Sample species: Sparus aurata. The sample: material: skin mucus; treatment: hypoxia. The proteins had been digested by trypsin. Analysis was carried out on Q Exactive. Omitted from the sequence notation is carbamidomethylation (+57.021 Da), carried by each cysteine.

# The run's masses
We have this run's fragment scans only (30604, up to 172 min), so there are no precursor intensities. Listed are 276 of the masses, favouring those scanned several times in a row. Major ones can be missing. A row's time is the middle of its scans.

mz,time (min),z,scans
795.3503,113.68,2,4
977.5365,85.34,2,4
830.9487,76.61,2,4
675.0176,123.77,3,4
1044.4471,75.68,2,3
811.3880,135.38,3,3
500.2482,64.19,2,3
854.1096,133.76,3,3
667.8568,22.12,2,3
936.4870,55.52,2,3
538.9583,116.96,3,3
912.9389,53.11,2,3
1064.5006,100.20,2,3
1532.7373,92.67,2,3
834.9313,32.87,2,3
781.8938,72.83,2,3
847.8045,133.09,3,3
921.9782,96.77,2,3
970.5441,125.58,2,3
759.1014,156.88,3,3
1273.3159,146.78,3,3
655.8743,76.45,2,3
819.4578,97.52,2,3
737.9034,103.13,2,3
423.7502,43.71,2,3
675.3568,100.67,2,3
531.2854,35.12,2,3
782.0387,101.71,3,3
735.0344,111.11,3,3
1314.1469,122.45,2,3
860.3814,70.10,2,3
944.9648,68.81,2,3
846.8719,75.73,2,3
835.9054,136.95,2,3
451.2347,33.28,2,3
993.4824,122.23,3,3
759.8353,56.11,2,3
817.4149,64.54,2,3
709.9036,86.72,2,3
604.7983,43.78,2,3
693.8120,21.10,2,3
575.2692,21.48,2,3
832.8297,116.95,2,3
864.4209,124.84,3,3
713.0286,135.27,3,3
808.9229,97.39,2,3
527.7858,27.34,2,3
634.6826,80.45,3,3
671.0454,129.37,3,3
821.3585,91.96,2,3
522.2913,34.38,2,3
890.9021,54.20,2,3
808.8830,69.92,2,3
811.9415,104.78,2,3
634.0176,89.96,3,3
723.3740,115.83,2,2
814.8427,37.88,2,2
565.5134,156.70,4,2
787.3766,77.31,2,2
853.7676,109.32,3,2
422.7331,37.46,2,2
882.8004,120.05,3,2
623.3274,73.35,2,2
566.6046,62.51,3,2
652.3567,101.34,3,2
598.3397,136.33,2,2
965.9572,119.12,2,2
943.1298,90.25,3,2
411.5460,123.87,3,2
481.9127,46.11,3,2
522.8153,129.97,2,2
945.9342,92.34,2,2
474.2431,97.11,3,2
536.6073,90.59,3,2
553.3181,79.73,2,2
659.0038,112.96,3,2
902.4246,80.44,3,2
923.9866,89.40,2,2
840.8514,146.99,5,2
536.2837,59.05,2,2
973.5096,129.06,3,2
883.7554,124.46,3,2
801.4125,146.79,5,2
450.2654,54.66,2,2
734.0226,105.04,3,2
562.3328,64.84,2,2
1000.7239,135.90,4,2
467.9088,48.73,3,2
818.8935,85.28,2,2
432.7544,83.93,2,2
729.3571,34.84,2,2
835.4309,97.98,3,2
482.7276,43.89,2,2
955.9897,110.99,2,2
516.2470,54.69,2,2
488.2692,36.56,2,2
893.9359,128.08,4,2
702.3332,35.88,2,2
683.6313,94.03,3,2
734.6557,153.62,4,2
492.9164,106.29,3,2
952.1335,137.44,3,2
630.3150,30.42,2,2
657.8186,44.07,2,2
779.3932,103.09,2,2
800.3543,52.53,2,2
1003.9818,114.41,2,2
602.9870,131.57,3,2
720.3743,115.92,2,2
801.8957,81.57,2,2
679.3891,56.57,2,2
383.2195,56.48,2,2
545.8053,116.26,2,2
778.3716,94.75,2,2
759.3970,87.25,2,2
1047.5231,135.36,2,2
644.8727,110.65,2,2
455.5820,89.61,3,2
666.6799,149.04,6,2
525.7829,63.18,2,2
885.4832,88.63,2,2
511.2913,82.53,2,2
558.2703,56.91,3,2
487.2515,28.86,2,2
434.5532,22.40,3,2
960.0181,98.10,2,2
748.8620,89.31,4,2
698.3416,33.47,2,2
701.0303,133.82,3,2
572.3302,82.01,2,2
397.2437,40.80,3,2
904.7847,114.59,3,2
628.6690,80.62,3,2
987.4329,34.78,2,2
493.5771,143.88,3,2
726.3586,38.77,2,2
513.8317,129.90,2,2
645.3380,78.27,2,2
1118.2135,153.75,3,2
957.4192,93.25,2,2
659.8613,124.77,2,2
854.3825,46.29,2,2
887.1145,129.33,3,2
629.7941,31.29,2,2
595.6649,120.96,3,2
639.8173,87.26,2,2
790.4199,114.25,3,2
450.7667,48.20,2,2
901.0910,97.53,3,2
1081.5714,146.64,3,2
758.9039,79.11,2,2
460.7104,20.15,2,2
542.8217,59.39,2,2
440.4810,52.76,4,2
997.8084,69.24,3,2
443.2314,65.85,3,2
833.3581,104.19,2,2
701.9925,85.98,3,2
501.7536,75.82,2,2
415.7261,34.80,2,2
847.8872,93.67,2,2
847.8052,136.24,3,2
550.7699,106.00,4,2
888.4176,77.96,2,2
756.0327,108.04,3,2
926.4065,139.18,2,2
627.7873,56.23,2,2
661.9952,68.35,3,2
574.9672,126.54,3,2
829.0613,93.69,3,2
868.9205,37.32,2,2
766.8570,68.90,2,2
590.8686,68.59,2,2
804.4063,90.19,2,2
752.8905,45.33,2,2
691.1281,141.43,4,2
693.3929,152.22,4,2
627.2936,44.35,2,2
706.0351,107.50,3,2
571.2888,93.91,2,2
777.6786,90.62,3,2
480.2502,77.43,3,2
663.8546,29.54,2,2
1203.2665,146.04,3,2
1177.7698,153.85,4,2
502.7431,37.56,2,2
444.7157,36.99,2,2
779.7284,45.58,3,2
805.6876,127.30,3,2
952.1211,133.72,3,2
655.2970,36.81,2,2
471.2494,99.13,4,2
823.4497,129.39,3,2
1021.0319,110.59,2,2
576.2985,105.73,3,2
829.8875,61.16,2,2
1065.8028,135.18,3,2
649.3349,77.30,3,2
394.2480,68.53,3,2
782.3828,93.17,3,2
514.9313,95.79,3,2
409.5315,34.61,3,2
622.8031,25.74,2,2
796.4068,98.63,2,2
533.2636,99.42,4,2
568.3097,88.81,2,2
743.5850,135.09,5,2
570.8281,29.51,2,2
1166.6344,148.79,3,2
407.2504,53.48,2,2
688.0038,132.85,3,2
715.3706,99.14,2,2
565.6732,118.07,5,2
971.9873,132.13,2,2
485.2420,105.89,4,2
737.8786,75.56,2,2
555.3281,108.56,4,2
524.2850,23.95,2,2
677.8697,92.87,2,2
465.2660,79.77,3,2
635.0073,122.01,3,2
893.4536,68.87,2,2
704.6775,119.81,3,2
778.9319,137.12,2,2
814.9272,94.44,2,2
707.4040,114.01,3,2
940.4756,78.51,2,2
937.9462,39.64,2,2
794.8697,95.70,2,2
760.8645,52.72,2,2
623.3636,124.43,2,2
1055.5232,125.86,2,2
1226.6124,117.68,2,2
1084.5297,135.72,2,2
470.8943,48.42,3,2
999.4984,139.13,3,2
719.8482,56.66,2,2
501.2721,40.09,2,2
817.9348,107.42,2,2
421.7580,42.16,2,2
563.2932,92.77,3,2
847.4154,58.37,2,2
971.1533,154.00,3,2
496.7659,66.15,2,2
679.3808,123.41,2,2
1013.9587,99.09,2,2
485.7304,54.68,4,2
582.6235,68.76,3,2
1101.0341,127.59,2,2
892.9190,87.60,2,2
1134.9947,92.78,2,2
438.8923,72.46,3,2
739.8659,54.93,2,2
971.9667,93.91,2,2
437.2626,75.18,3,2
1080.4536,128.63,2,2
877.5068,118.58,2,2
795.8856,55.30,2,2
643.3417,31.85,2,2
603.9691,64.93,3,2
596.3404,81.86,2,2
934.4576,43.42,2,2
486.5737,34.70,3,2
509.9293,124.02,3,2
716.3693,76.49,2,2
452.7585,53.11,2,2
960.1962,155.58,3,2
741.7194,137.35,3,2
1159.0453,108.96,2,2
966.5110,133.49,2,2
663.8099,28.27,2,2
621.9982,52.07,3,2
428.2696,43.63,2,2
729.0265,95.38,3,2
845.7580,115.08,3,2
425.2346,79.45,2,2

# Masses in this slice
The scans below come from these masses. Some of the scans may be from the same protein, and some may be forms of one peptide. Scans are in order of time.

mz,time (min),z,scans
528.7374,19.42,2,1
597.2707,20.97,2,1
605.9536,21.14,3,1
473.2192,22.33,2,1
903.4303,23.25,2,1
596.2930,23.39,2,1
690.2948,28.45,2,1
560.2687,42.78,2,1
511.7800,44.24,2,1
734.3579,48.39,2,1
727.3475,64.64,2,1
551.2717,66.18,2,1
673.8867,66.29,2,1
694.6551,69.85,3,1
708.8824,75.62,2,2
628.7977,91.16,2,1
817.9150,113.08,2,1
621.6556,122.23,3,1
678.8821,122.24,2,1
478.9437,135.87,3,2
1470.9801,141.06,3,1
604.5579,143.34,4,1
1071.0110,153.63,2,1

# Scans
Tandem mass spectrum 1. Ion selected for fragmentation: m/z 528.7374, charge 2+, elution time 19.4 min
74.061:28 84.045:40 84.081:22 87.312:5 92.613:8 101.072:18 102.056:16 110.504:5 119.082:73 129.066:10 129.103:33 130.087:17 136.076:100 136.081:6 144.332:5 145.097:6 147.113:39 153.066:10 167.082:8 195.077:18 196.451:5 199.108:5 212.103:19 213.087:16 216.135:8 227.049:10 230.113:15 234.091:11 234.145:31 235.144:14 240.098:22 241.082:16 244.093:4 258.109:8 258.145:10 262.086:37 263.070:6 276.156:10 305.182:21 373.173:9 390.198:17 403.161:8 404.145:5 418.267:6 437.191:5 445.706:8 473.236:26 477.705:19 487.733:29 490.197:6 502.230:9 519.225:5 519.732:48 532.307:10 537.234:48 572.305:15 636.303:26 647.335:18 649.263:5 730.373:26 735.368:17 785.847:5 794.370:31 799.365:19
Candidates:
1) QEYVM(ox)NEK (confidence 0.99)
Source protein: Protein-glutamine gamma-glutamyltransferase 2 (A0A671URP0)
Explained peaks: 147.113 [y1+], 276.156 [y2+], 390.198 [y3+], 537.234 [y4+], 636.303 [y5+], 799.365 [y6+], 258.109 [b2+], 129.103 [y1-H2O+], 130.087 [y1-NH3+], 258.145 [y2-H2O+], 373.173 [y3-NH3+], 473.236 [y4-CH4SO+], 519.225 [y4-H2O+], 572.305 [y5-CH4SO+], 735.368 [y6-CH4SO+], 240.098 [b2-H2O+], 241.082 [b2-NH3+], 403.161 [b3-H2O+], 404.145 [b3-NH3+], 502.230 [b4-H2O+], 649.263 [b5-H2O+], 101.072 [a1+], 230.113 [a2+], 519.732 [precursor-H2O++], 490.197 [internal-VM(ox)NE], 84.045 [imm. E-H2O], 84.081 [imm. K-NH3], 102.056 [imm. E], 136.076 [imm. Y]

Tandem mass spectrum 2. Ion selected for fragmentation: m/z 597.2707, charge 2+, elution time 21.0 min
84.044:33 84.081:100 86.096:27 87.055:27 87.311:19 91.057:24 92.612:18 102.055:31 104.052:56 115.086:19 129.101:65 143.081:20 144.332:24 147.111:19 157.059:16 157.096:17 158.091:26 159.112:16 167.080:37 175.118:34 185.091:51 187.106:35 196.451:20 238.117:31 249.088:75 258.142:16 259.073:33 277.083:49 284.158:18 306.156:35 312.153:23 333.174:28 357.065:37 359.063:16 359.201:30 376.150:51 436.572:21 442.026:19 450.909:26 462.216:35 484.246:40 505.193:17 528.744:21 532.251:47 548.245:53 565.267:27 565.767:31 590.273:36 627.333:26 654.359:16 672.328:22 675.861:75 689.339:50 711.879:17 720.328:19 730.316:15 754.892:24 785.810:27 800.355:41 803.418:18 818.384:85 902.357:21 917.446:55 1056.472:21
Candidates:
1) M(ox)EVEVQEGEK (confidence 0.99)
Source protein: 26S proteasome non-ATPase regulatory subunit 1 (PSMD1, A0A671Z486)
Explained peaks: 147.111 [y1+], 333.174 [y3+], 462.216 [y4+], 590.273 [y5+], 689.339 [y6+], 818.384 [y7+], 917.446 [y8+], 277.083 [b2+], 376.150 [b3+], 505.193 [b4+], 129.101 [y1-H2O+], 258.142 [y2-H2O+], 259.073 [b2-H2O+], 312.153 [b3-CH4SO+], 249.088 [a2+], 565.267 [precursor-CH4SO++], 84.044 [imm. E-H2O], 84.081 [imm. K-NH3], 102.055 [imm. E], 104.052 [imm. M], 565.767 [precursor-CH4SO++ isotope]

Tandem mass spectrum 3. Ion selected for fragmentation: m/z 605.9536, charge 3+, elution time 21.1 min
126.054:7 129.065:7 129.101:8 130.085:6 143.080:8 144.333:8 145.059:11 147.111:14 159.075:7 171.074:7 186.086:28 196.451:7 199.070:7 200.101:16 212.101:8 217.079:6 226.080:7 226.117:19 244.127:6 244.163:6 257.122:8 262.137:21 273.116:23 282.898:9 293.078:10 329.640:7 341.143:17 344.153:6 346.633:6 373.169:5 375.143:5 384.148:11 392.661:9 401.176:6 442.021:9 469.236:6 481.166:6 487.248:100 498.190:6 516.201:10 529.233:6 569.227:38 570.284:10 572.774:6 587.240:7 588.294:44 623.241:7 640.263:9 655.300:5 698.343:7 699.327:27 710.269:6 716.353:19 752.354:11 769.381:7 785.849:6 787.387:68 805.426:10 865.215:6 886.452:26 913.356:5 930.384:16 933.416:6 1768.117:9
Candidates:
1) ESGQNAASGQVAQTPQDK (confidence 0.99)
Source protein: S100 calcium binding protein U (s100u, A0A671UU33)
Explained peaks: 147.111 [y1+], 262.137 [y2+], 487.248 [y4+], 244.127 [y4++], 588.294 [y5+], 716.353 [y6+], 787.387 [y7+], 886.452 [y8+], 217.079 [b2+], 516.201 [b5+], 587.240 [b6+], 930.384 [b10+], 129.101 [y1-H2O+], 130.085 [y1-NH3+], 373.169 [y3-NH3+], 469.236 [y4-H2O+], 570.284 [y5-H2O+], 698.343 [y6-H2O+], 699.327 [y6-NH3+], 769.381 [y7-H2O+], 199.070 [b2-H2O+], 384.148 [b4-H2O+], 498.190 [b5-H2O+], 569.227 [b6-H2O+], 640.263 [b7-H2O+], 913.356 [b10-NH3+], 143.080 [internal-AA], 145.059 [internal-SG], 159.075 [internal-AS], 186.086 [internal-GQ], 200.101 [internal-AQ], 226.117 [internal-PQ], 257.122 [internal-NAA], 273.116 [internal-SGQ], 341.143 [internal-PQD], 344.153 [internal-NAAS]

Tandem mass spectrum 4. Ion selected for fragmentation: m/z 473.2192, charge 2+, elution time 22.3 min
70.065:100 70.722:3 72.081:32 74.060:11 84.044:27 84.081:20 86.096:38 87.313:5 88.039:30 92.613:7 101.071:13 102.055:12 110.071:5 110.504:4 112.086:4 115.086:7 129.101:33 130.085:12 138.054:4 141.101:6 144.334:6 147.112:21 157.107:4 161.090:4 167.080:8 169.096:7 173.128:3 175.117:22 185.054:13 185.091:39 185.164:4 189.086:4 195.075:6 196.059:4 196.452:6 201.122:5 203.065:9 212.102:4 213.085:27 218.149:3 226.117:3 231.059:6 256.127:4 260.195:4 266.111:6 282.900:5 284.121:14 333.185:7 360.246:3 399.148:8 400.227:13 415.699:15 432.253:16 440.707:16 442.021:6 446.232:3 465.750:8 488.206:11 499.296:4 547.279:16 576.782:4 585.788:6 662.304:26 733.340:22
Candidates:
1) DPADDVSAR (confidence 0.99)
Source protein: Protein-glutamine gamma-glutamyltransferase 2 (A0A671URP0)
Explained peaks: 175.117 [y1+], 333.185 [y3+], 432.253 [y4+], 547.279 [y5+], 662.304 [y6+], 733.340 [y7+], 415.699 [y8++], 213.085 [b2+], 284.121 [b3+], 399.148 [b4+], 157.107 [y1-H2O+], 195.075 [b2-H2O+], 266.111 [b3-H2O+], 88.039 [a1+], 185.091 [a2+], 256.127 [a3+], 141.101 [internal-PA-CO], 169.096 [internal-PA], 203.065 [internal-DD-CO], 231.059 [internal-DD], 70.065 [imm. P], 72.081 [imm. V], 112.086 [imm. R-NH3]

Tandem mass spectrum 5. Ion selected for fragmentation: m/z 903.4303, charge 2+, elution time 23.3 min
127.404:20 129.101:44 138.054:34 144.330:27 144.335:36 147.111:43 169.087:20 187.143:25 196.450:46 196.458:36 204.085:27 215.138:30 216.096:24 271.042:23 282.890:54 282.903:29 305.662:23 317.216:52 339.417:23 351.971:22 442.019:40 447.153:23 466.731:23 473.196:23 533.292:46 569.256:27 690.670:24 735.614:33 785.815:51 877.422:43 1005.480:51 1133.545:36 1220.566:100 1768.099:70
Candidates:
1) LTENQSQQSEQSEGLK (confidence 0.99)
Source protein: Coiled-coil domain containing 88C (CCDC88C, A0A671X942)
Explained peaks: 147.111 [y1+], 317.216 [y3+], 533.292 [y5+], 877.422 [y8+], 1005.480 [y9+], 1133.545 [y10+], 1220.566 [y11+], 215.138 [b2+], 129.101 [y1-H2O+], 569.256 [b5-NH3+], 187.143 [a2+], 473.196 [internal-TENQ]

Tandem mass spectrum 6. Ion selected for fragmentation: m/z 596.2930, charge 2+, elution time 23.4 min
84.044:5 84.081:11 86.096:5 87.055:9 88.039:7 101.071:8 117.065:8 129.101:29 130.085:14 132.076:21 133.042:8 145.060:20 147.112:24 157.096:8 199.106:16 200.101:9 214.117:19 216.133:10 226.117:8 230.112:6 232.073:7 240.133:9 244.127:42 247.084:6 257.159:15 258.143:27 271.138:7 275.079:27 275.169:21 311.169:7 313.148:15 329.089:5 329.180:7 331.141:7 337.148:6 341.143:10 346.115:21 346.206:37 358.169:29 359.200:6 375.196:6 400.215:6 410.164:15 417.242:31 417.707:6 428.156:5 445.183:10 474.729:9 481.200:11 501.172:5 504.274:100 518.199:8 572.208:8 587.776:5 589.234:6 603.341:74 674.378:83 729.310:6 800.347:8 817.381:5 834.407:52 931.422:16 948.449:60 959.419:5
Candidates:
1) SGVNCAVSAAQK (confidence 0.99)
Source protein: Large ribosomal subunit protein uL6 (RPL9, A0A671TGX5)
Explained peaks: 147.112 [y1+], 275.169 [y2+], 346.206 [y3+], 417.242 [y4+], 504.274 [y5+], 603.341 [y6+], 674.378 [y7+], 834.407 [y8+], 417.707 [y8++], 948.449 [y9+], 474.729 [y9++], 145.060 [b2+], 244.127 [b3+], 358.169 [b4+], 518.199 [b5+], 589.234 [b6+], 129.101 [y1-H2O+], 130.085 [y1-NH3+], 257.159 [y2-H2O+], 258.143 [y2-NH3+], 329.180 [y3-NH3+], 400.215 [y4-NH3+], 817.381 [y8-NH3+], 931.422 [y9-NH3+], 226.117 [b3-H2O+], 341.143 [b4-NH3+], 501.172 [b5-NH3+], 572.208 [b6-NH3+], 117.065 [a2+], 216.133 [a3+], 587.776 [precursor-NH3++], 157.096 [internal-GV], 200.101 [internal-AQ], 214.117 [internal-VN], 230.112 [internal-SAA], 232.073 [internal-CA], 247.084 [internal-NC-CO], 271.138 [internal-GVN], 275.079 [internal-NC], 331.141 [internal-CAV], 346.115 [internal-NCA], 445.183 [internal-VNCA], 84.044 [imm. Q-NH3], 84.081 [imm. K-NH3], 87.055 [imm. N], 101.071 [imm. Q], 133.042 [imm. C(cam)]

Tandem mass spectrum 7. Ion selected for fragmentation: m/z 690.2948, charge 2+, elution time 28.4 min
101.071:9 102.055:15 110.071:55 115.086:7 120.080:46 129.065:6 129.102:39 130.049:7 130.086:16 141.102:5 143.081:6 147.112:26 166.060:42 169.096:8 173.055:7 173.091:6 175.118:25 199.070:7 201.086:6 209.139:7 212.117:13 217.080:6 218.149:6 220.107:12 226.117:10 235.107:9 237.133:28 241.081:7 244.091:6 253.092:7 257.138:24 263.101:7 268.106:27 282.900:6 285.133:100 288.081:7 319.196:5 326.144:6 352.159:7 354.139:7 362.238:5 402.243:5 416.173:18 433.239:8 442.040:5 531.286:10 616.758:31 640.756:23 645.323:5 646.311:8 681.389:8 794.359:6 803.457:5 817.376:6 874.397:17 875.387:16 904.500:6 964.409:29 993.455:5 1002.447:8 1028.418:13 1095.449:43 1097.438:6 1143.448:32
Candidates:
1) FHMGNCAENTAK (confidence 0.99)
Source protein: acetyl-CoA C-acetyltransferase (ACAT1, A0A671W2S9)
Explained peaks: 147.112 [y1+], 218.149 [y2+], 319.196 [y3+], 433.239 [y4+], 964.409 [y9+], 1095.449 [y10+], 616.758 [y11++], 285.133 [b2+], 416.173 [b3+], 129.102 [y1-H2O+], 130.086 [y1-NH3+], 257.138 [a2+], 173.091 [internal-TA], 201.086 [internal-AE], 244.091 [internal-EN], 102.055 [imm. E], 110.071 [imm. H], 120.080 [imm. F]

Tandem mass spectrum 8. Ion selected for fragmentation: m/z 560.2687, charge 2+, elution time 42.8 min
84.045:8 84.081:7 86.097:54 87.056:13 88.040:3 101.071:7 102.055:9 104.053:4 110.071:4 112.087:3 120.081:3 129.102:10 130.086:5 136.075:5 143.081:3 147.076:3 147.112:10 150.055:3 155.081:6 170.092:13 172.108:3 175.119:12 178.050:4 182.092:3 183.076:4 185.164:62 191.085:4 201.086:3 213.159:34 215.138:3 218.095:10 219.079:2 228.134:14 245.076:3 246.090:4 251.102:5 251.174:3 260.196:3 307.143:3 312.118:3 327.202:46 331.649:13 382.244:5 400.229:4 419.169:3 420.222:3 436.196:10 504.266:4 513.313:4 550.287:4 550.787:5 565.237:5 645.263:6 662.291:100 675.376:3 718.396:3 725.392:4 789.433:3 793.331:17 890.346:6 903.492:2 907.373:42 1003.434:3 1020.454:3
Candidates:
1) VLNMPETCR (confidence 0.99)
Source protein: 26S proteasome non-ATPase regulatory subunit 1 (PSMD1, A0A671Z486)
Explained peaks: 175.119 [y1+], 436.196 [y3+], 565.237 [y4+], 662.291 [y5+], 331.649 [y5++], 793.331 [y6+], 907.373 [y7+], 1020.454 [y8+], 213.159 [b2+], 327.202 [b3+], 419.169 [y3-NH3+], 645.263 [y5-NH3+], 890.346 [y7-NH3+], 1003.434 [y8-NH3+], 185.164 [a2+], 218.095 [internal-NM-CO], 228.134 [internal-LN], 246.090 [internal-NM], 84.045 [imm. E-H2O], 86.097 [imm. L/I], 87.056 [imm. N], 102.055 [imm. E], 104.053 [imm. M], 112.087 [imm. R-NH3]

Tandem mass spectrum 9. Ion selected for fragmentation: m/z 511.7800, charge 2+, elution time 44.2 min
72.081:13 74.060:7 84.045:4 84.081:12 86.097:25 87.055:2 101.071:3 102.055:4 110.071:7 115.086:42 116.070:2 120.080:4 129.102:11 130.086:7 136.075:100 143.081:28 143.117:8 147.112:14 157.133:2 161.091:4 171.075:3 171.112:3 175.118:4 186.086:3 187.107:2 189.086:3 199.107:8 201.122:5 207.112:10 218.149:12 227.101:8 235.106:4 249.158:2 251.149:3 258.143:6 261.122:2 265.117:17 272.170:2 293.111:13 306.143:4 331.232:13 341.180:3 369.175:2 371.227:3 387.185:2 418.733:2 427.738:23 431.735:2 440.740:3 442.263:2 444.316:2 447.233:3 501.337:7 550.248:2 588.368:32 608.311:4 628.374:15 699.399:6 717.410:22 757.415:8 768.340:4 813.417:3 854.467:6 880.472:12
Candidates:
1) AAYESGILAK (confidence 0.99)
Source protein: acetyl-CoA C-acetyltransferase (ACAT1, A0A671W2S9)
Explained peaks: 147.112 [y1+], 218.149 [y2+], 331.232 [y3+], 444.316 [y4+], 501.337 [y5+], 588.368 [y6+], 717.410 [y7+], 880.472 [y8+], 440.740 [y8++], 143.081 [b2+], 306.143 [b3+], 129.102 [y1-H2O+], 130.086 [y1-NH3+], 201.122 [y2-NH3+], 699.399 [y7-H2O+], 431.735 [y8-H2O++], 115.086 [a2+], 143.117 [internal-GI-CO], 171.112 [internal-GI], 207.112 [internal-AY-CO], 235.106 [internal-AY], 258.143 [internal-SGI], 265.117 [internal-YE-CO], 293.111 [internal-YE], 371.227 [internal-SGIL], 387.185 [internal-ESGI], 84.045 [imm. E-H2O], 84.081 [imm. K-NH3], 86.097 [imm. L/I], 102.055 [imm. E], 136.075 [imm. Y]

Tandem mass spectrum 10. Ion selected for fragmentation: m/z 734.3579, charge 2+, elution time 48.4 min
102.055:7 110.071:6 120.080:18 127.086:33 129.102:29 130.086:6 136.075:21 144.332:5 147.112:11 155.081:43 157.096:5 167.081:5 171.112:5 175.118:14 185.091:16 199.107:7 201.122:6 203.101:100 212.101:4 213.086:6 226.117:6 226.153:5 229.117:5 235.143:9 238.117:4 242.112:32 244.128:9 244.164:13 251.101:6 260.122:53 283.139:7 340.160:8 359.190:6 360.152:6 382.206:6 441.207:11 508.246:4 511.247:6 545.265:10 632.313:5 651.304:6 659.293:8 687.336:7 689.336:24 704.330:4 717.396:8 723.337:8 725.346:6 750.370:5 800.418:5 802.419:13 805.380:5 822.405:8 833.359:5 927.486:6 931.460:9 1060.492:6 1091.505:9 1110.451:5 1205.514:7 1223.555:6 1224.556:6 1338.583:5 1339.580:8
Candidates:
1) TPNQPANVEGTVGPS (confidence 0.99)
Source protein: Synaptophysin like 2 (SYPL2, A0A671TK32)
Explained peaks: 203.101 [y2+], 260.122 [y3+], 359.190 [y4+], 199.107 [b2+], 441.207 [b4+], 723.337 [b7+], 822.405 [b8+], 185.091 [y2-H2O+], 242.112 [y3-H2O+], 805.380 [b8-NH3+], 1091.505 [b11-H2O+], 171.112 [a2+], 725.346 [precursor-H2O++], 283.139 [internal-PAN], 340.160 [internal-PNQ], 382.206 [internal-PANV], 508.246 [internal-PNQPA], 511.247 [internal-PANVE], 102.055 [imm. E]

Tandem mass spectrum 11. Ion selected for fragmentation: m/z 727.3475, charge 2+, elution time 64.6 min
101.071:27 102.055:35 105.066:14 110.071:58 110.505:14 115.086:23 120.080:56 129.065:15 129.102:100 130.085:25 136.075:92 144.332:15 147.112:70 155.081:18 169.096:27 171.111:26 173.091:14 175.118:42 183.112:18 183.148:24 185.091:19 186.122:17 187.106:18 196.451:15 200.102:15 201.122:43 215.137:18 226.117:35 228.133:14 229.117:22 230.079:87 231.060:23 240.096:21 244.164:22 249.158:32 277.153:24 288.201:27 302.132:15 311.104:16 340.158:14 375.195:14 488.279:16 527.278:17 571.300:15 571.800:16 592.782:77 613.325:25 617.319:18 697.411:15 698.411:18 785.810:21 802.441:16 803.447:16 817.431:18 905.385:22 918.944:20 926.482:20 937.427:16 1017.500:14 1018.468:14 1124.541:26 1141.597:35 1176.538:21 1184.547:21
Candidates:
1) DDVGSYTVEINNK (confidence 0.99)
Source protein: Ig-like domain-containing protein (A0A671W098)
Explained peaks: 147.112 [y1+], 375.195 [y3+], 488.279 [y4+], 617.319 [y5+], 817.431 [y7+], 1124.541 [y10+], 231.060 [b2+], 129.102 [y1-H2O+], 130.085 [y1-NH3+], 302.132 [a3+], 102.055 [imm. E], 136.075 [imm. Y]

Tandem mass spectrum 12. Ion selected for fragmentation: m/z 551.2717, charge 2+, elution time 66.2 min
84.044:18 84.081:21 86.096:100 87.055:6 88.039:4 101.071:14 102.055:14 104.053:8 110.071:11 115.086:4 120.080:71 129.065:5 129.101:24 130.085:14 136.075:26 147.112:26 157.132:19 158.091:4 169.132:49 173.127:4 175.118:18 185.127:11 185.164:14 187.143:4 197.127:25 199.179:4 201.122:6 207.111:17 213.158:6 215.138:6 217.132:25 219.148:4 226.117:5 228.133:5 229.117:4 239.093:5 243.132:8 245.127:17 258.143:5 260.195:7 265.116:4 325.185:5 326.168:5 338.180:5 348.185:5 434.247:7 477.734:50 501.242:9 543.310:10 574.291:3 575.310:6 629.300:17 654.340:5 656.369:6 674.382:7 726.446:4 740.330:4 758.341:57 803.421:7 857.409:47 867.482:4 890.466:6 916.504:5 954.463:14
Candidates:
1) FPVEQYYR (confidence 0.99)
Source protein: Translin (TSN, A0A671XMP1)
Explained peaks: 175.118 [y1+], 338.180 [y2+], 501.242 [y3+], 629.300 [y4+], 758.341 [y5+], 857.409 [y6+], 954.463 [y7+], 477.734 [y7++], 245.127 [b2+], 158.091 [y1-NH3+], 740.330 [y5-H2O+], 217.132 [a2+], 326.168 [internal-PVE], 84.044 [imm. E-H2O], 101.071 [imm. Q], 102.055 [imm. E], 120.080 [imm. F], 136.075 [imm. Y]

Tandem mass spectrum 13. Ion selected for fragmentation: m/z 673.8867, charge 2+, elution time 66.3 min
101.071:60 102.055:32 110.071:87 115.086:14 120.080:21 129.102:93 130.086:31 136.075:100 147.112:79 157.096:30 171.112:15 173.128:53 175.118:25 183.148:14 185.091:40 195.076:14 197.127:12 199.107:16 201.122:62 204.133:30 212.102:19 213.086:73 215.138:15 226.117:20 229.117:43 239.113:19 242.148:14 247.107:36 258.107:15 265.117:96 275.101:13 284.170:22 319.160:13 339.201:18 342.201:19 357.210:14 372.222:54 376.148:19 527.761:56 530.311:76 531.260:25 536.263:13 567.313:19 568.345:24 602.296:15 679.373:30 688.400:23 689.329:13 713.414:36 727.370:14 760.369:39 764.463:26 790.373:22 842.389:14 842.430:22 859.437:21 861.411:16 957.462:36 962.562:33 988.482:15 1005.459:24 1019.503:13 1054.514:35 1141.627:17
Candidates:
1) SLSPPTPVPVPQK (confidence 0.99)
Source protein: Probable serine/threonine-protein kinase kinX (zgc:66433, A0A671Y4C1)
Explained peaks: 147.112 [y1+], 372.222 [y3+], 568.345 [y5+], 764.463 [y7+], 962.562 [y9+], 530.311 [y10++], 201.122 [b2+], 129.102 [y1-H2O+], 130.086 [y1-NH3+], 173.128 [a2+], 101.071 [imm. Q]

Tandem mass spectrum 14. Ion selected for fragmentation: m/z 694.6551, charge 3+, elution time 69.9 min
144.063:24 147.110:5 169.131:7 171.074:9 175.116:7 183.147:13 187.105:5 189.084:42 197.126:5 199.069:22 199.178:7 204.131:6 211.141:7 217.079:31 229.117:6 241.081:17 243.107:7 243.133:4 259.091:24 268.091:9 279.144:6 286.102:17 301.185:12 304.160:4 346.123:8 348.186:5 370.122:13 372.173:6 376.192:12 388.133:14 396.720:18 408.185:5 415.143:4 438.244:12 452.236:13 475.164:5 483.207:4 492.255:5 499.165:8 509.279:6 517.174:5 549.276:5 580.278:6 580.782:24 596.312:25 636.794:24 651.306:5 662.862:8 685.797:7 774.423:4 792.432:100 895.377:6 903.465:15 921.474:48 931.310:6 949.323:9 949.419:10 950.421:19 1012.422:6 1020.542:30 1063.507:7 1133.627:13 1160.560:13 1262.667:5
Candidates:
1) DTSEEEEELVEPVSAHGPK (confidence 0.99)
Source protein: 26S proteasome non-ATPase regulatory subunit 1 (PSMD1, A0A671Z486)
Explained peaks: 147.110 [y1+], 301.185 [y3+], 438.244 [y4+], 509.279 [y5+], 596.312 [y6+], 792.432 [y8+], 396.720 [y8++], 921.474 [y9+], 1020.542 [y10+], 1133.627 [y11+], 1262.667 [y12+], 217.079 [b2+], 949.323 [b8+], 492.255 [y5-NH3+], 774.423 [y8-H2O+], 903.465 [y9-H2O+], 452.236 [y9-H2O++], 199.069 [b2-H2O+], 286.102 [b3-H2O+], 415.143 [b4-H2O+], 931.310 [b8-H2O+], 189.084 [a2+], 169.131 [internal-PV-CO], 187.105 [internal-VS], 197.126 [internal-PV], 229.117 [internal-VE], 241.081 [internal-EE-H2O], 243.133 [internal-EL], 259.091 [internal-EE], 346.123 [internal-SEE], 370.122 [internal-EEE-H2O], 372.173 [internal-EEL], 388.133 [internal-EEE], 475.164 [internal-SEEE], 517.174 [internal-EEEE], 549.276 [internal-PVSAHG]

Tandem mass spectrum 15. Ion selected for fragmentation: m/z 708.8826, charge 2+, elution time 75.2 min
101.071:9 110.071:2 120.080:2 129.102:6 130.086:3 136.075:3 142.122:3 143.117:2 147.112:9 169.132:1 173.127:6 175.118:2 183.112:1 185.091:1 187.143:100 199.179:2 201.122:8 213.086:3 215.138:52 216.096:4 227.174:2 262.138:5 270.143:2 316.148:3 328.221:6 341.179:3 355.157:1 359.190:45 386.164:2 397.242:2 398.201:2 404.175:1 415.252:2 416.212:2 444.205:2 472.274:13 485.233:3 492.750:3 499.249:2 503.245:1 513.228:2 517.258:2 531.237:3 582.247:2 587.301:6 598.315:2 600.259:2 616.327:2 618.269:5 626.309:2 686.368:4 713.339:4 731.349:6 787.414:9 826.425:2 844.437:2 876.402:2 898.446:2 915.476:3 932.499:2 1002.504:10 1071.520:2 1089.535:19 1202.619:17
Candidates:
1) TILSSQTVDIPDK (confidence 0.99)
Source protein: Large ribosomal subunit protein uL6 (RPL9, A0A671TGX5)
Explained peaks: 147.112 [y1+], 262.138 [y2+], 359.190 [y3+], 472.274 [y4+], 587.301 [y5+], 686.368 [y6+], 787.414 [y7+], 915.476 [y8+], 1002.504 [y9+], 1089.535 [y10+], 1202.619 [y11+], 215.138 [b2+], 328.221 [b3+], 415.252 [b4+], 129.102 [y1-H2O+], 130.086 [y1-NH3+], 341.179 [y3-H2O+], 898.446 [y8-NH3+], 492.750 [y9-H2O++], 1071.520 [y10-H2O+], 397.242 [b4-H2O+], 187.143 [a2+], 173.127 [internal-LS-CO], 183.112 [internal-LS-H2O], 185.091 [internal-PD-CO], 199.179 [internal-IL-CO], 201.122 [internal-LS], 213.086 [internal-PD], 216.096 [internal-SQ], 227.174 [internal-IL], 316.148 [internal-TVD], 404.175 [internal-SSQT], 416.212 [internal-LSSQ], 444.205 [internal-QTVD], 101.071 [imm. Q]

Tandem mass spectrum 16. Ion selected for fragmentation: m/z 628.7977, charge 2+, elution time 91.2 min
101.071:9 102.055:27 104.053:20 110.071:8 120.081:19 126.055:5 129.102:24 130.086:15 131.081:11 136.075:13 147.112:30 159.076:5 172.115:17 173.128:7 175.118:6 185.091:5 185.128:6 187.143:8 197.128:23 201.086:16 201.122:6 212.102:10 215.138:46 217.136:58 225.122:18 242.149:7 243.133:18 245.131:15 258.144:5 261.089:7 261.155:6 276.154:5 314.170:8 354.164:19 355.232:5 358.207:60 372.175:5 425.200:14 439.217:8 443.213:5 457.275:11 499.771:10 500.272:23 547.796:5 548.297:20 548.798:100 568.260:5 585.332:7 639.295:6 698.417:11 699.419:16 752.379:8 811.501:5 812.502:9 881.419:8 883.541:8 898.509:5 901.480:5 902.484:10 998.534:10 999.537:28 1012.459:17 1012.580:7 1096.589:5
Candidates:
1) MIMELAEYEK (confidence 0.99)
Source protein: Spermidine/spermine N1-acetyltransferase family member 2 (SAT2, A0A671VM17)
Explained peaks: 147.112 [y1+], 276.154 [y2+], 439.217 [y3+], 568.260 [y4+], 639.295 [y5+], 752.379 [y6+], 881.419 [y7+], 1012.459 [y8+], 245.131 [b2+], 129.102 [y1-H2O+], 130.086 [y1-NH3+], 258.144 [y2-H2O+], 217.136 [a2+], 314.170 [internal-ELA], 102.055 [imm. E], 104.053 [imm. M], 136.075 [imm. Y]
Probable second peptide in the scan: ELEALIQVPNK, 2+, precursor 627.36. Ions: 243.133 [b2+], 261.155 [y2+], 358.207 [y3+], 372.175 [b3+], 443.213 [b4+], 457.275 [y4+], 585.332 [y5+], 698.417 [y6+], 811.501 [y7+]

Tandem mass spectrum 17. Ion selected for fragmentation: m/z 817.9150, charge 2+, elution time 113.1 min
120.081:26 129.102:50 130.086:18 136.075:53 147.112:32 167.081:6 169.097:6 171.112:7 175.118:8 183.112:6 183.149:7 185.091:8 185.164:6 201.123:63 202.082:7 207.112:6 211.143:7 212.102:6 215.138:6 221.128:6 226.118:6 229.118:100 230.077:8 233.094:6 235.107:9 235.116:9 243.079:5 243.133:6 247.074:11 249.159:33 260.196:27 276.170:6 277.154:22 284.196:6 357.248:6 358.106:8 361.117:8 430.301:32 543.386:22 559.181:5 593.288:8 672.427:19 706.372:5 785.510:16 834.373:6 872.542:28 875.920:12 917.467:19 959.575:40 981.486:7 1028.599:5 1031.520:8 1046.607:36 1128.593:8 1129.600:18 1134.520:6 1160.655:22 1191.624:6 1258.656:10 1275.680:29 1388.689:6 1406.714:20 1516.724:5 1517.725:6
Candidates:
1) VEMDNSSSLELGILK (confidence 0.99)
Source protein: Protein-glutamine gamma-glutamyltransferase 2 (A0A671URP0)
Explained peaks: 147.112 [y1+], 260.196 [y2+], 430.301 [y4+], 543.386 [y5+], 672.427 [y6+], 785.510 [y7+], 872.542 [y8+], 959.575 [y9+], 1046.607 [y10+], 1160.655 [y11+], 1275.680 [y12+], 1406.714 [y13+], 229.118 [b2+], 129.102 [y1-H2O+], 130.086 [y1-NH3+], 1028.599 [y10-H2O+], 1258.656 [y12-NH3+], 201.123 [a2+], 171.112 [internal-LG], 202.082 [internal-NS], 215.138 [internal-LE-CO], 230.077 [internal-DN], 243.133 [internal-LE], 247.074 [internal-MD], 284.196 [internal-LGI], 361.117 [internal-MDN]

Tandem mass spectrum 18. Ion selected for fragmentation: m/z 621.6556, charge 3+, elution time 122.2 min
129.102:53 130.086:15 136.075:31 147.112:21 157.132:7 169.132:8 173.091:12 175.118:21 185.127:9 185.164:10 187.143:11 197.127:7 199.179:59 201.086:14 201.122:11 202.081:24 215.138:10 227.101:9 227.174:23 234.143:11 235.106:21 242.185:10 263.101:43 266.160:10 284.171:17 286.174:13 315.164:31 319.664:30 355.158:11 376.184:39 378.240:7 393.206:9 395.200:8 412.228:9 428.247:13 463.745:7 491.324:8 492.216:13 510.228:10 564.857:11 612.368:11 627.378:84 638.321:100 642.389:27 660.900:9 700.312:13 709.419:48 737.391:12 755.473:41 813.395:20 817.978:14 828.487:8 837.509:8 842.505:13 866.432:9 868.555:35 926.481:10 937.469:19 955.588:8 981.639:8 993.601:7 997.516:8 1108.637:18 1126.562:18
Candidates:
1) NPFFHGIIAEVPEQHK (confidence 0.99)
Source protein: Spermidine/spermine N1-acetyltransferase family member 2 (SAT2, A0A671VM17)
Explained peaks: 147.112 [y1+], 284.171 [y2+], 412.228 [y3+], 638.321 [y5+], 319.664 [y5++], 737.391 [y6+], 866.432 [y7+], 937.469 [y8+], 700.312 [b6+], 813.395 [b7+], 926.481 [b8+], 463.745 [b8++], 997.516 [b9+], 1126.562 [b10+], 129.102 [y1-H2O+], 130.086 [y1-NH3+], 266.160 [y2-H2O+], 395.200 [y3-NH3+], 355.158 [internal-PEQ], 492.216 [internal-PEQH]

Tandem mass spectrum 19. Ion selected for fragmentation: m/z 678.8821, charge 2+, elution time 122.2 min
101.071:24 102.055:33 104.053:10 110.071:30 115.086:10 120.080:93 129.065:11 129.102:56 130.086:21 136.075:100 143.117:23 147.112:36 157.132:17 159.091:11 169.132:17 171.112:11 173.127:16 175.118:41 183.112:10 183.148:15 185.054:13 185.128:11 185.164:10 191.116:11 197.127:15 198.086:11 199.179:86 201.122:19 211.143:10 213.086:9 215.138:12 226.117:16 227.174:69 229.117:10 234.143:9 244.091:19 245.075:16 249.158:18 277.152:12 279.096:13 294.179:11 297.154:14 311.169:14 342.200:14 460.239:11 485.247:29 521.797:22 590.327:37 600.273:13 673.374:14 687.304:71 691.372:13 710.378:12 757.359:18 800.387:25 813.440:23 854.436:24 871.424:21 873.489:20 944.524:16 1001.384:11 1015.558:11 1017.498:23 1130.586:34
Candidates:
1) LLLYYTPQAFK (confidence 0.90)
Source protein: Neurobeachin-like protein 2 (NBEAL2, A0A671WLL9)
Explained peaks: 147.112 [y1+], 294.179 [y2+], 590.327 [y5+], 691.372 [y6+], 854.436 [y7+], 1017.498 [y8+], 1130.586 [y9+], 227.174 [b2+], 129.102 [y1-H2O+], 130.086 [y1-NH3+], 277.152 [y2-NH3+], 199.179 [a2+], 297.154 [internal-PQA], 101.071 [imm. Q], 120.080 [imm. F], 136.075 [imm. Y]
Probable second peptide in the scan: LLDAATVTHLFR, 2+, precursor 678.89. Ions: 175.118 [y1+], 342.200 [b3+], 673.374 [y5+], 873.489 [y7+], 944.524 [y8+], 1015.558 [y9+]

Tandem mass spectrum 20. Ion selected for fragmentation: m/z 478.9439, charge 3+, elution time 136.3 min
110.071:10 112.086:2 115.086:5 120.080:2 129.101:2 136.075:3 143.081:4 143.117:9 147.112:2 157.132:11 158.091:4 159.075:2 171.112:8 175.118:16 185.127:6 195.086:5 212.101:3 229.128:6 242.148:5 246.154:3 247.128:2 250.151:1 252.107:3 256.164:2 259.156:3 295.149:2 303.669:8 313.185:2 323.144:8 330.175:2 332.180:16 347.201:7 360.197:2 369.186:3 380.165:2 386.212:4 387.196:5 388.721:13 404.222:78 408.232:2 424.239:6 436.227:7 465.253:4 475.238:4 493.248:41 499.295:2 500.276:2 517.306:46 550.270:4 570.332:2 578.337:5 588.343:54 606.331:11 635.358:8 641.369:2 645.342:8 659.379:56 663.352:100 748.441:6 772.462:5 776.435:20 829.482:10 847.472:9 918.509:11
Candidates:
1) HGGALGLGLAALGTAR (confidence 0.99)
Source protein: 26S proteasome non-ATPase regulatory subunit 1 (PSMD1, A0A671Z486)
Explained peaks: 175.118 [y1+], 246.154 [y2+], 347.201 [y3+], 404.222 [y4+], 517.306 [y5+], 259.156 [y5++], 588.343 [y6+], 659.379 [y7+], 772.462 [y8+], 829.482 [y9+], 195.086 [b2+], 252.107 [b3+], 323.144 [b4+], 436.227 [b5+], 493.248 [b6+], 247.128 [b6++], 606.331 [b7+], 303.669 [b7++], 663.352 [b8+], 332.180 [b8++], 776.435 [b9+], 388.721 [b9++], 847.472 [b10+], 424.239 [b10++], 918.509 [b11+], 158.091 [y1-NH3+], 229.128 [y2-NH3+], 330.175 [y3-NH3+], 386.212 [y4-H2O+], 387.196 [y4-NH3+], 499.295 [y5-H2O+], 500.276 [y5-NH3+], 250.151 [y5-H2O++], 570.332 [y6-H2O+], 641.369 [y7-H2O+], 475.238 [b6-H2O+], 645.342 [b8-H2O+], 295.149 [a4+], 408.232 [a5+], 465.253 [a6+], 578.337 [a7+], 635.358 [a8+], 748.441 [a9+], 115.086 [internal-AA-CO], 143.081 [internal-AA], 143.117 [internal-LG-CO], 157.132 [internal-AL-CO], 159.075 [internal-GT], 171.112 [internal-LG], 185.127 [internal-AL], 242.148 [internal-GAL], 256.164 [internal-LAA], 313.185 [internal-GLAA], 110.071 [imm. H], 112.086 [imm. R-NH3]

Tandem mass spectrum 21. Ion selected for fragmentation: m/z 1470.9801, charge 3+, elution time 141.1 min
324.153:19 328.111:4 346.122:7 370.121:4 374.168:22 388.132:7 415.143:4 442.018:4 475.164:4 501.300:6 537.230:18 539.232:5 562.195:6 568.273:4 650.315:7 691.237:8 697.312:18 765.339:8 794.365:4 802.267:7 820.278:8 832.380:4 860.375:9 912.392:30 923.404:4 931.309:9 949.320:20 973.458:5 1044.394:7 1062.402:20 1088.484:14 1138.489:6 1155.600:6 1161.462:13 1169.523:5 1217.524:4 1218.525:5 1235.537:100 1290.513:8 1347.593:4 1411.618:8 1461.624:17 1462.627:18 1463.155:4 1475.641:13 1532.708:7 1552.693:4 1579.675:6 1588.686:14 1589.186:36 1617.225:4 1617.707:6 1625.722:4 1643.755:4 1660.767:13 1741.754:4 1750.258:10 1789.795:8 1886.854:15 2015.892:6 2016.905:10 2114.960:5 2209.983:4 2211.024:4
Candidates:
1) DTSEEEEELVEPVSAHGPKIEEEEQEPEPPEPFEYIDE (confidence 0.85)
Source protein: 26S proteasome non-ATPase regulatory subunit 1 (PSMD1, A0A671Z486)
Explained peaks: 539.232 [y4+], 912.392 [y7+], 1138.489 [y9+], 1235.537 [y10+], 1461.624 [y12+], 1625.722 [y28++], 562.195 [b5+], 691.237 [b6+], 820.278 [b7+], 949.320 [b8+], 1062.402 [b9+], 1161.462 [b10+], 1290.513 [b11+], 1475.641 [b26++], 1588.686 [b28++], 1750.258 [b31++], 1217.524 [y10-H2O+], 1552.693 [y27-NH3++], 415.143 [b4-H2O+], 802.267 [b7-H2O+], 931.309 [b8-H2O+], 1044.394 [b9-H2O+], 1579.675 [b28-H2O++], 1741.754 [b31-NH3++], 1789.795 [b32-H2O++], 324.153 [internal-PEP], 328.111 [internal-SEE-H2O], 346.122 [internal-SEE], 370.121 [internal-EEE-H2O], 374.168 [internal-EPF], 388.132 [internal-EEE], 475.164 [internal-SEEE], 537.230 [internal-PFEY], 568.273 [internal-PPEPF], 650.315 [internal-PFEYI], 697.312 [internal-PPEPFE], 765.339 [internal-PFEYID], 1218.525 [y10-H2O+ isotope], 1462.627 [y12+ isotope], 1589.186 [b28++ isotope]

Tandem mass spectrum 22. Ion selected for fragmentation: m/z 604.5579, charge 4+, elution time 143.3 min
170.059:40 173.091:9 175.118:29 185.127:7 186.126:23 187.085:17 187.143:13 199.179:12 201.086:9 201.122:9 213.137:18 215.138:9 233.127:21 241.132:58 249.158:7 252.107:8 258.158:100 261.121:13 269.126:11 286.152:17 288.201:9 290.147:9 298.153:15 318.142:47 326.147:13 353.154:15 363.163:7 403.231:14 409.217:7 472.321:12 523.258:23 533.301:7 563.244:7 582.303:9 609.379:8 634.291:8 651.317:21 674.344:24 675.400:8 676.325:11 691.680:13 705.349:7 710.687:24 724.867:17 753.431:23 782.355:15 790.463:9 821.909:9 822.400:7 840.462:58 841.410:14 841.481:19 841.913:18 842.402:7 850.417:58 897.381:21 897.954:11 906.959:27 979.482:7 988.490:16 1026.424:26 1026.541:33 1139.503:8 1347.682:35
Candidates:
1) WVGPYIGGHTPSHWSGSHAILR (confidence 0.99)
Source protein: Protein-glutamine gamma-glutamyltransferase 2 (A0A671URP0)
Explained peaks: 175.118 [y1+], 288.201 [y2+], 472.321 [y4+], 609.379 [y5+], 753.431 [y7+], 840.462 [y8+], 1026.541 [y9+], 582.303 [y10++], 1347.682 [y12+], 674.344 [y12++], 724.867 [y13++], 821.909 [y15++], 850.417 [y16++], 906.959 [y17++], 988.490 [y18++], 691.680 [y19+++], 710.687 [y20+++], 286.152 [b2+], 841.410 [y16-H2O++], 897.954 [y17-H2O++], 979.482 [y18-H2O++], 258.158 [a2+], 185.127 [internal-AI], 233.127 [internal-PY-CO], 252.107 [internal-GGH], 261.121 [internal-PY], 318.142 [internal-GPY], 353.154 [internal-GGHT], 409.217 [internal-SHAI], 841.913 [y16-H2O++ isotope]

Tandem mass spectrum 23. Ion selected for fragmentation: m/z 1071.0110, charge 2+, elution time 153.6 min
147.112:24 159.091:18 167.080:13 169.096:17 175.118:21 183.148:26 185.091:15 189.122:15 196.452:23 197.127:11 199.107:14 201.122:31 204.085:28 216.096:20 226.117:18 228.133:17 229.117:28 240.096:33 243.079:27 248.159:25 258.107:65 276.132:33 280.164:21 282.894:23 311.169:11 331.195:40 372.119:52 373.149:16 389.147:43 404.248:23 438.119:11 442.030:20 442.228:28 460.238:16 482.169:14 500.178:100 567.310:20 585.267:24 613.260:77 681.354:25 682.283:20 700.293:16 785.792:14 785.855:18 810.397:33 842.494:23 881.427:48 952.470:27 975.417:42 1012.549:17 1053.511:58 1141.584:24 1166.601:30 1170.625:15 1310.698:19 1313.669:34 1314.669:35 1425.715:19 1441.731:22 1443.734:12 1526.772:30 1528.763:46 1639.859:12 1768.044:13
Candidates:
1) (pyro)-QMEQISQFLTAAENYGVTK (confidence 0.99)
Source protein: Transgelin (TAGLN, A0A671TGS5)
Explained peaks: 147.112 [y1+], 248.159 [y2+], 404.248 [y4+], 567.310 [y5+], 681.354 [y6+], 810.397 [y7+], 881.427 [y8+], 952.470 [y9+], 1053.511 [y10+], 1166.601 [y11+], 1313.669 [y12+], 1441.731 [y13+], 1528.763 [y14+], 243.079 [b2+], 372.119 [b3+], 500.178 [b4+], 613.260 [b5+], 700.293 [b6+], 975.417 [b8+], 482.169 [b4-H2O+], 682.283 [b6-H2O+], 585.267 [a5+], 201.122 [internal-IS], 216.096 [internal-SQ], 240.096 [internal-EQ-H2O], 258.107 [internal-EQ], 276.132 [internal-QF], 389.147 [internal-MEQ], 1314.669 [y12+ isotope]

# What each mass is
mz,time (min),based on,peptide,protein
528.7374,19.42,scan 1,QEYVM(ox)NEK,Protein-glutamine gamma-glutamyltransferase 2 (A0A671URP0)
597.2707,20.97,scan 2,M(ox)EVEVQEGEK,PSMD1
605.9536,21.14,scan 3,ESGQNAASGQVAQTPQDK,s100u
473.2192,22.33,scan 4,DPADDVSAR,Protein-glutamine gamma-glutamyltransferase 2 (A0A671URP0)
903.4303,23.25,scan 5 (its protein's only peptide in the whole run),LTENQSQQSEQSEGLK,CCDC88C (rests on one peptide)
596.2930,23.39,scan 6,SGVNCAVSAAQK,RPL9
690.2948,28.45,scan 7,FHMGNCAENTAK,ACAT1
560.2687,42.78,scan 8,VLNMPETCR,PSMD1
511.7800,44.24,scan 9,AAYESGILAK,ACAT1
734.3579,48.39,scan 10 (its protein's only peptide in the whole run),TPNQPANVEGTVGPS,SYPL2 (rests on one peptide)
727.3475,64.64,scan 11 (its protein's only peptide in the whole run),DDVGSYTVEINNK,Ig-like domain-containing protein (A0A671W098) (rests on one peptide)
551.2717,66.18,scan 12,FPVEQYYR,TSN
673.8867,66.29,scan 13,SLSPPTPVPVPQK,Probable serine/threonine-protein kinase kinX (A0A671Y4C1)
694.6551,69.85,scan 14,DTSEEEEELVEPVSAHGPK,PSMD1
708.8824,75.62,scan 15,TILSSQTVDIPDK,RPL9
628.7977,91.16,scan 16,MIMELAEYEK,SAT2
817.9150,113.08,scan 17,VEMDNSSSLELGILK,Protein-glutamine gamma-glutamyltransferase 2 (A0A671URP0)
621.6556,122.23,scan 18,NPFFHGIIAEVPEQHK,SAT2
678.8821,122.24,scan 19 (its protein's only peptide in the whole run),LLLYYTPQAFK,NBEAL2 (rests on one peptide)
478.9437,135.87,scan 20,HGGALGLGLAALGTAR,PSMD1
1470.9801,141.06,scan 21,DTSEEEEELVEPVSAHGPKIEEEEQEPEPPEPFEYIDE,PSMD1
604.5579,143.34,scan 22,WVGPYIGGHTPSHWSGSHAILR,Protein-glutamine gamma-glutamyltransferase 2 (A0A671URP0)
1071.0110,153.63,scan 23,(pyro)-QMEQISQFLTAAENYGVTK,TAGLN

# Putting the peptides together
- Scans 1, 4, 17 and 22: 4 peptides of Protein-glutamine gamma-glutamyltransferase 2 (A0A671URP0). These scans cover residues 96-110, 162-169, 211-219 and 246-267 of its 460 residues.
- Scans 2, 8, 14, 20 and 21: 5 peptides of 26S proteasome non-ATPase regulatory subunit 1 (PSMD1, A0A671Z486). These scans cover residues 476-491, 855-864, 899-907 and 924-961 of its 961 residues.
- Scans 6 and 15: 2 peptides of Large ribosomal subunit protein uL6 (RPL9, A0A671TGX5). These scans cover residues 3-15 and 145-156 of its 207 residues.
- Scans 7 and 9: 2 peptides of acetyl-CoA C-acetyltransferase (ACAT1, A0A671W2S9). These scans cover residues 184-195 and 217-226 of its 420 residues.
- Scans 16 and 18: 2 peptides of Spermidine/spermine N1-acetyltransferase family member 2 (SAT2, A0A671VM17). These scans cover residues 19-28 and 48-63 of its 169 residues.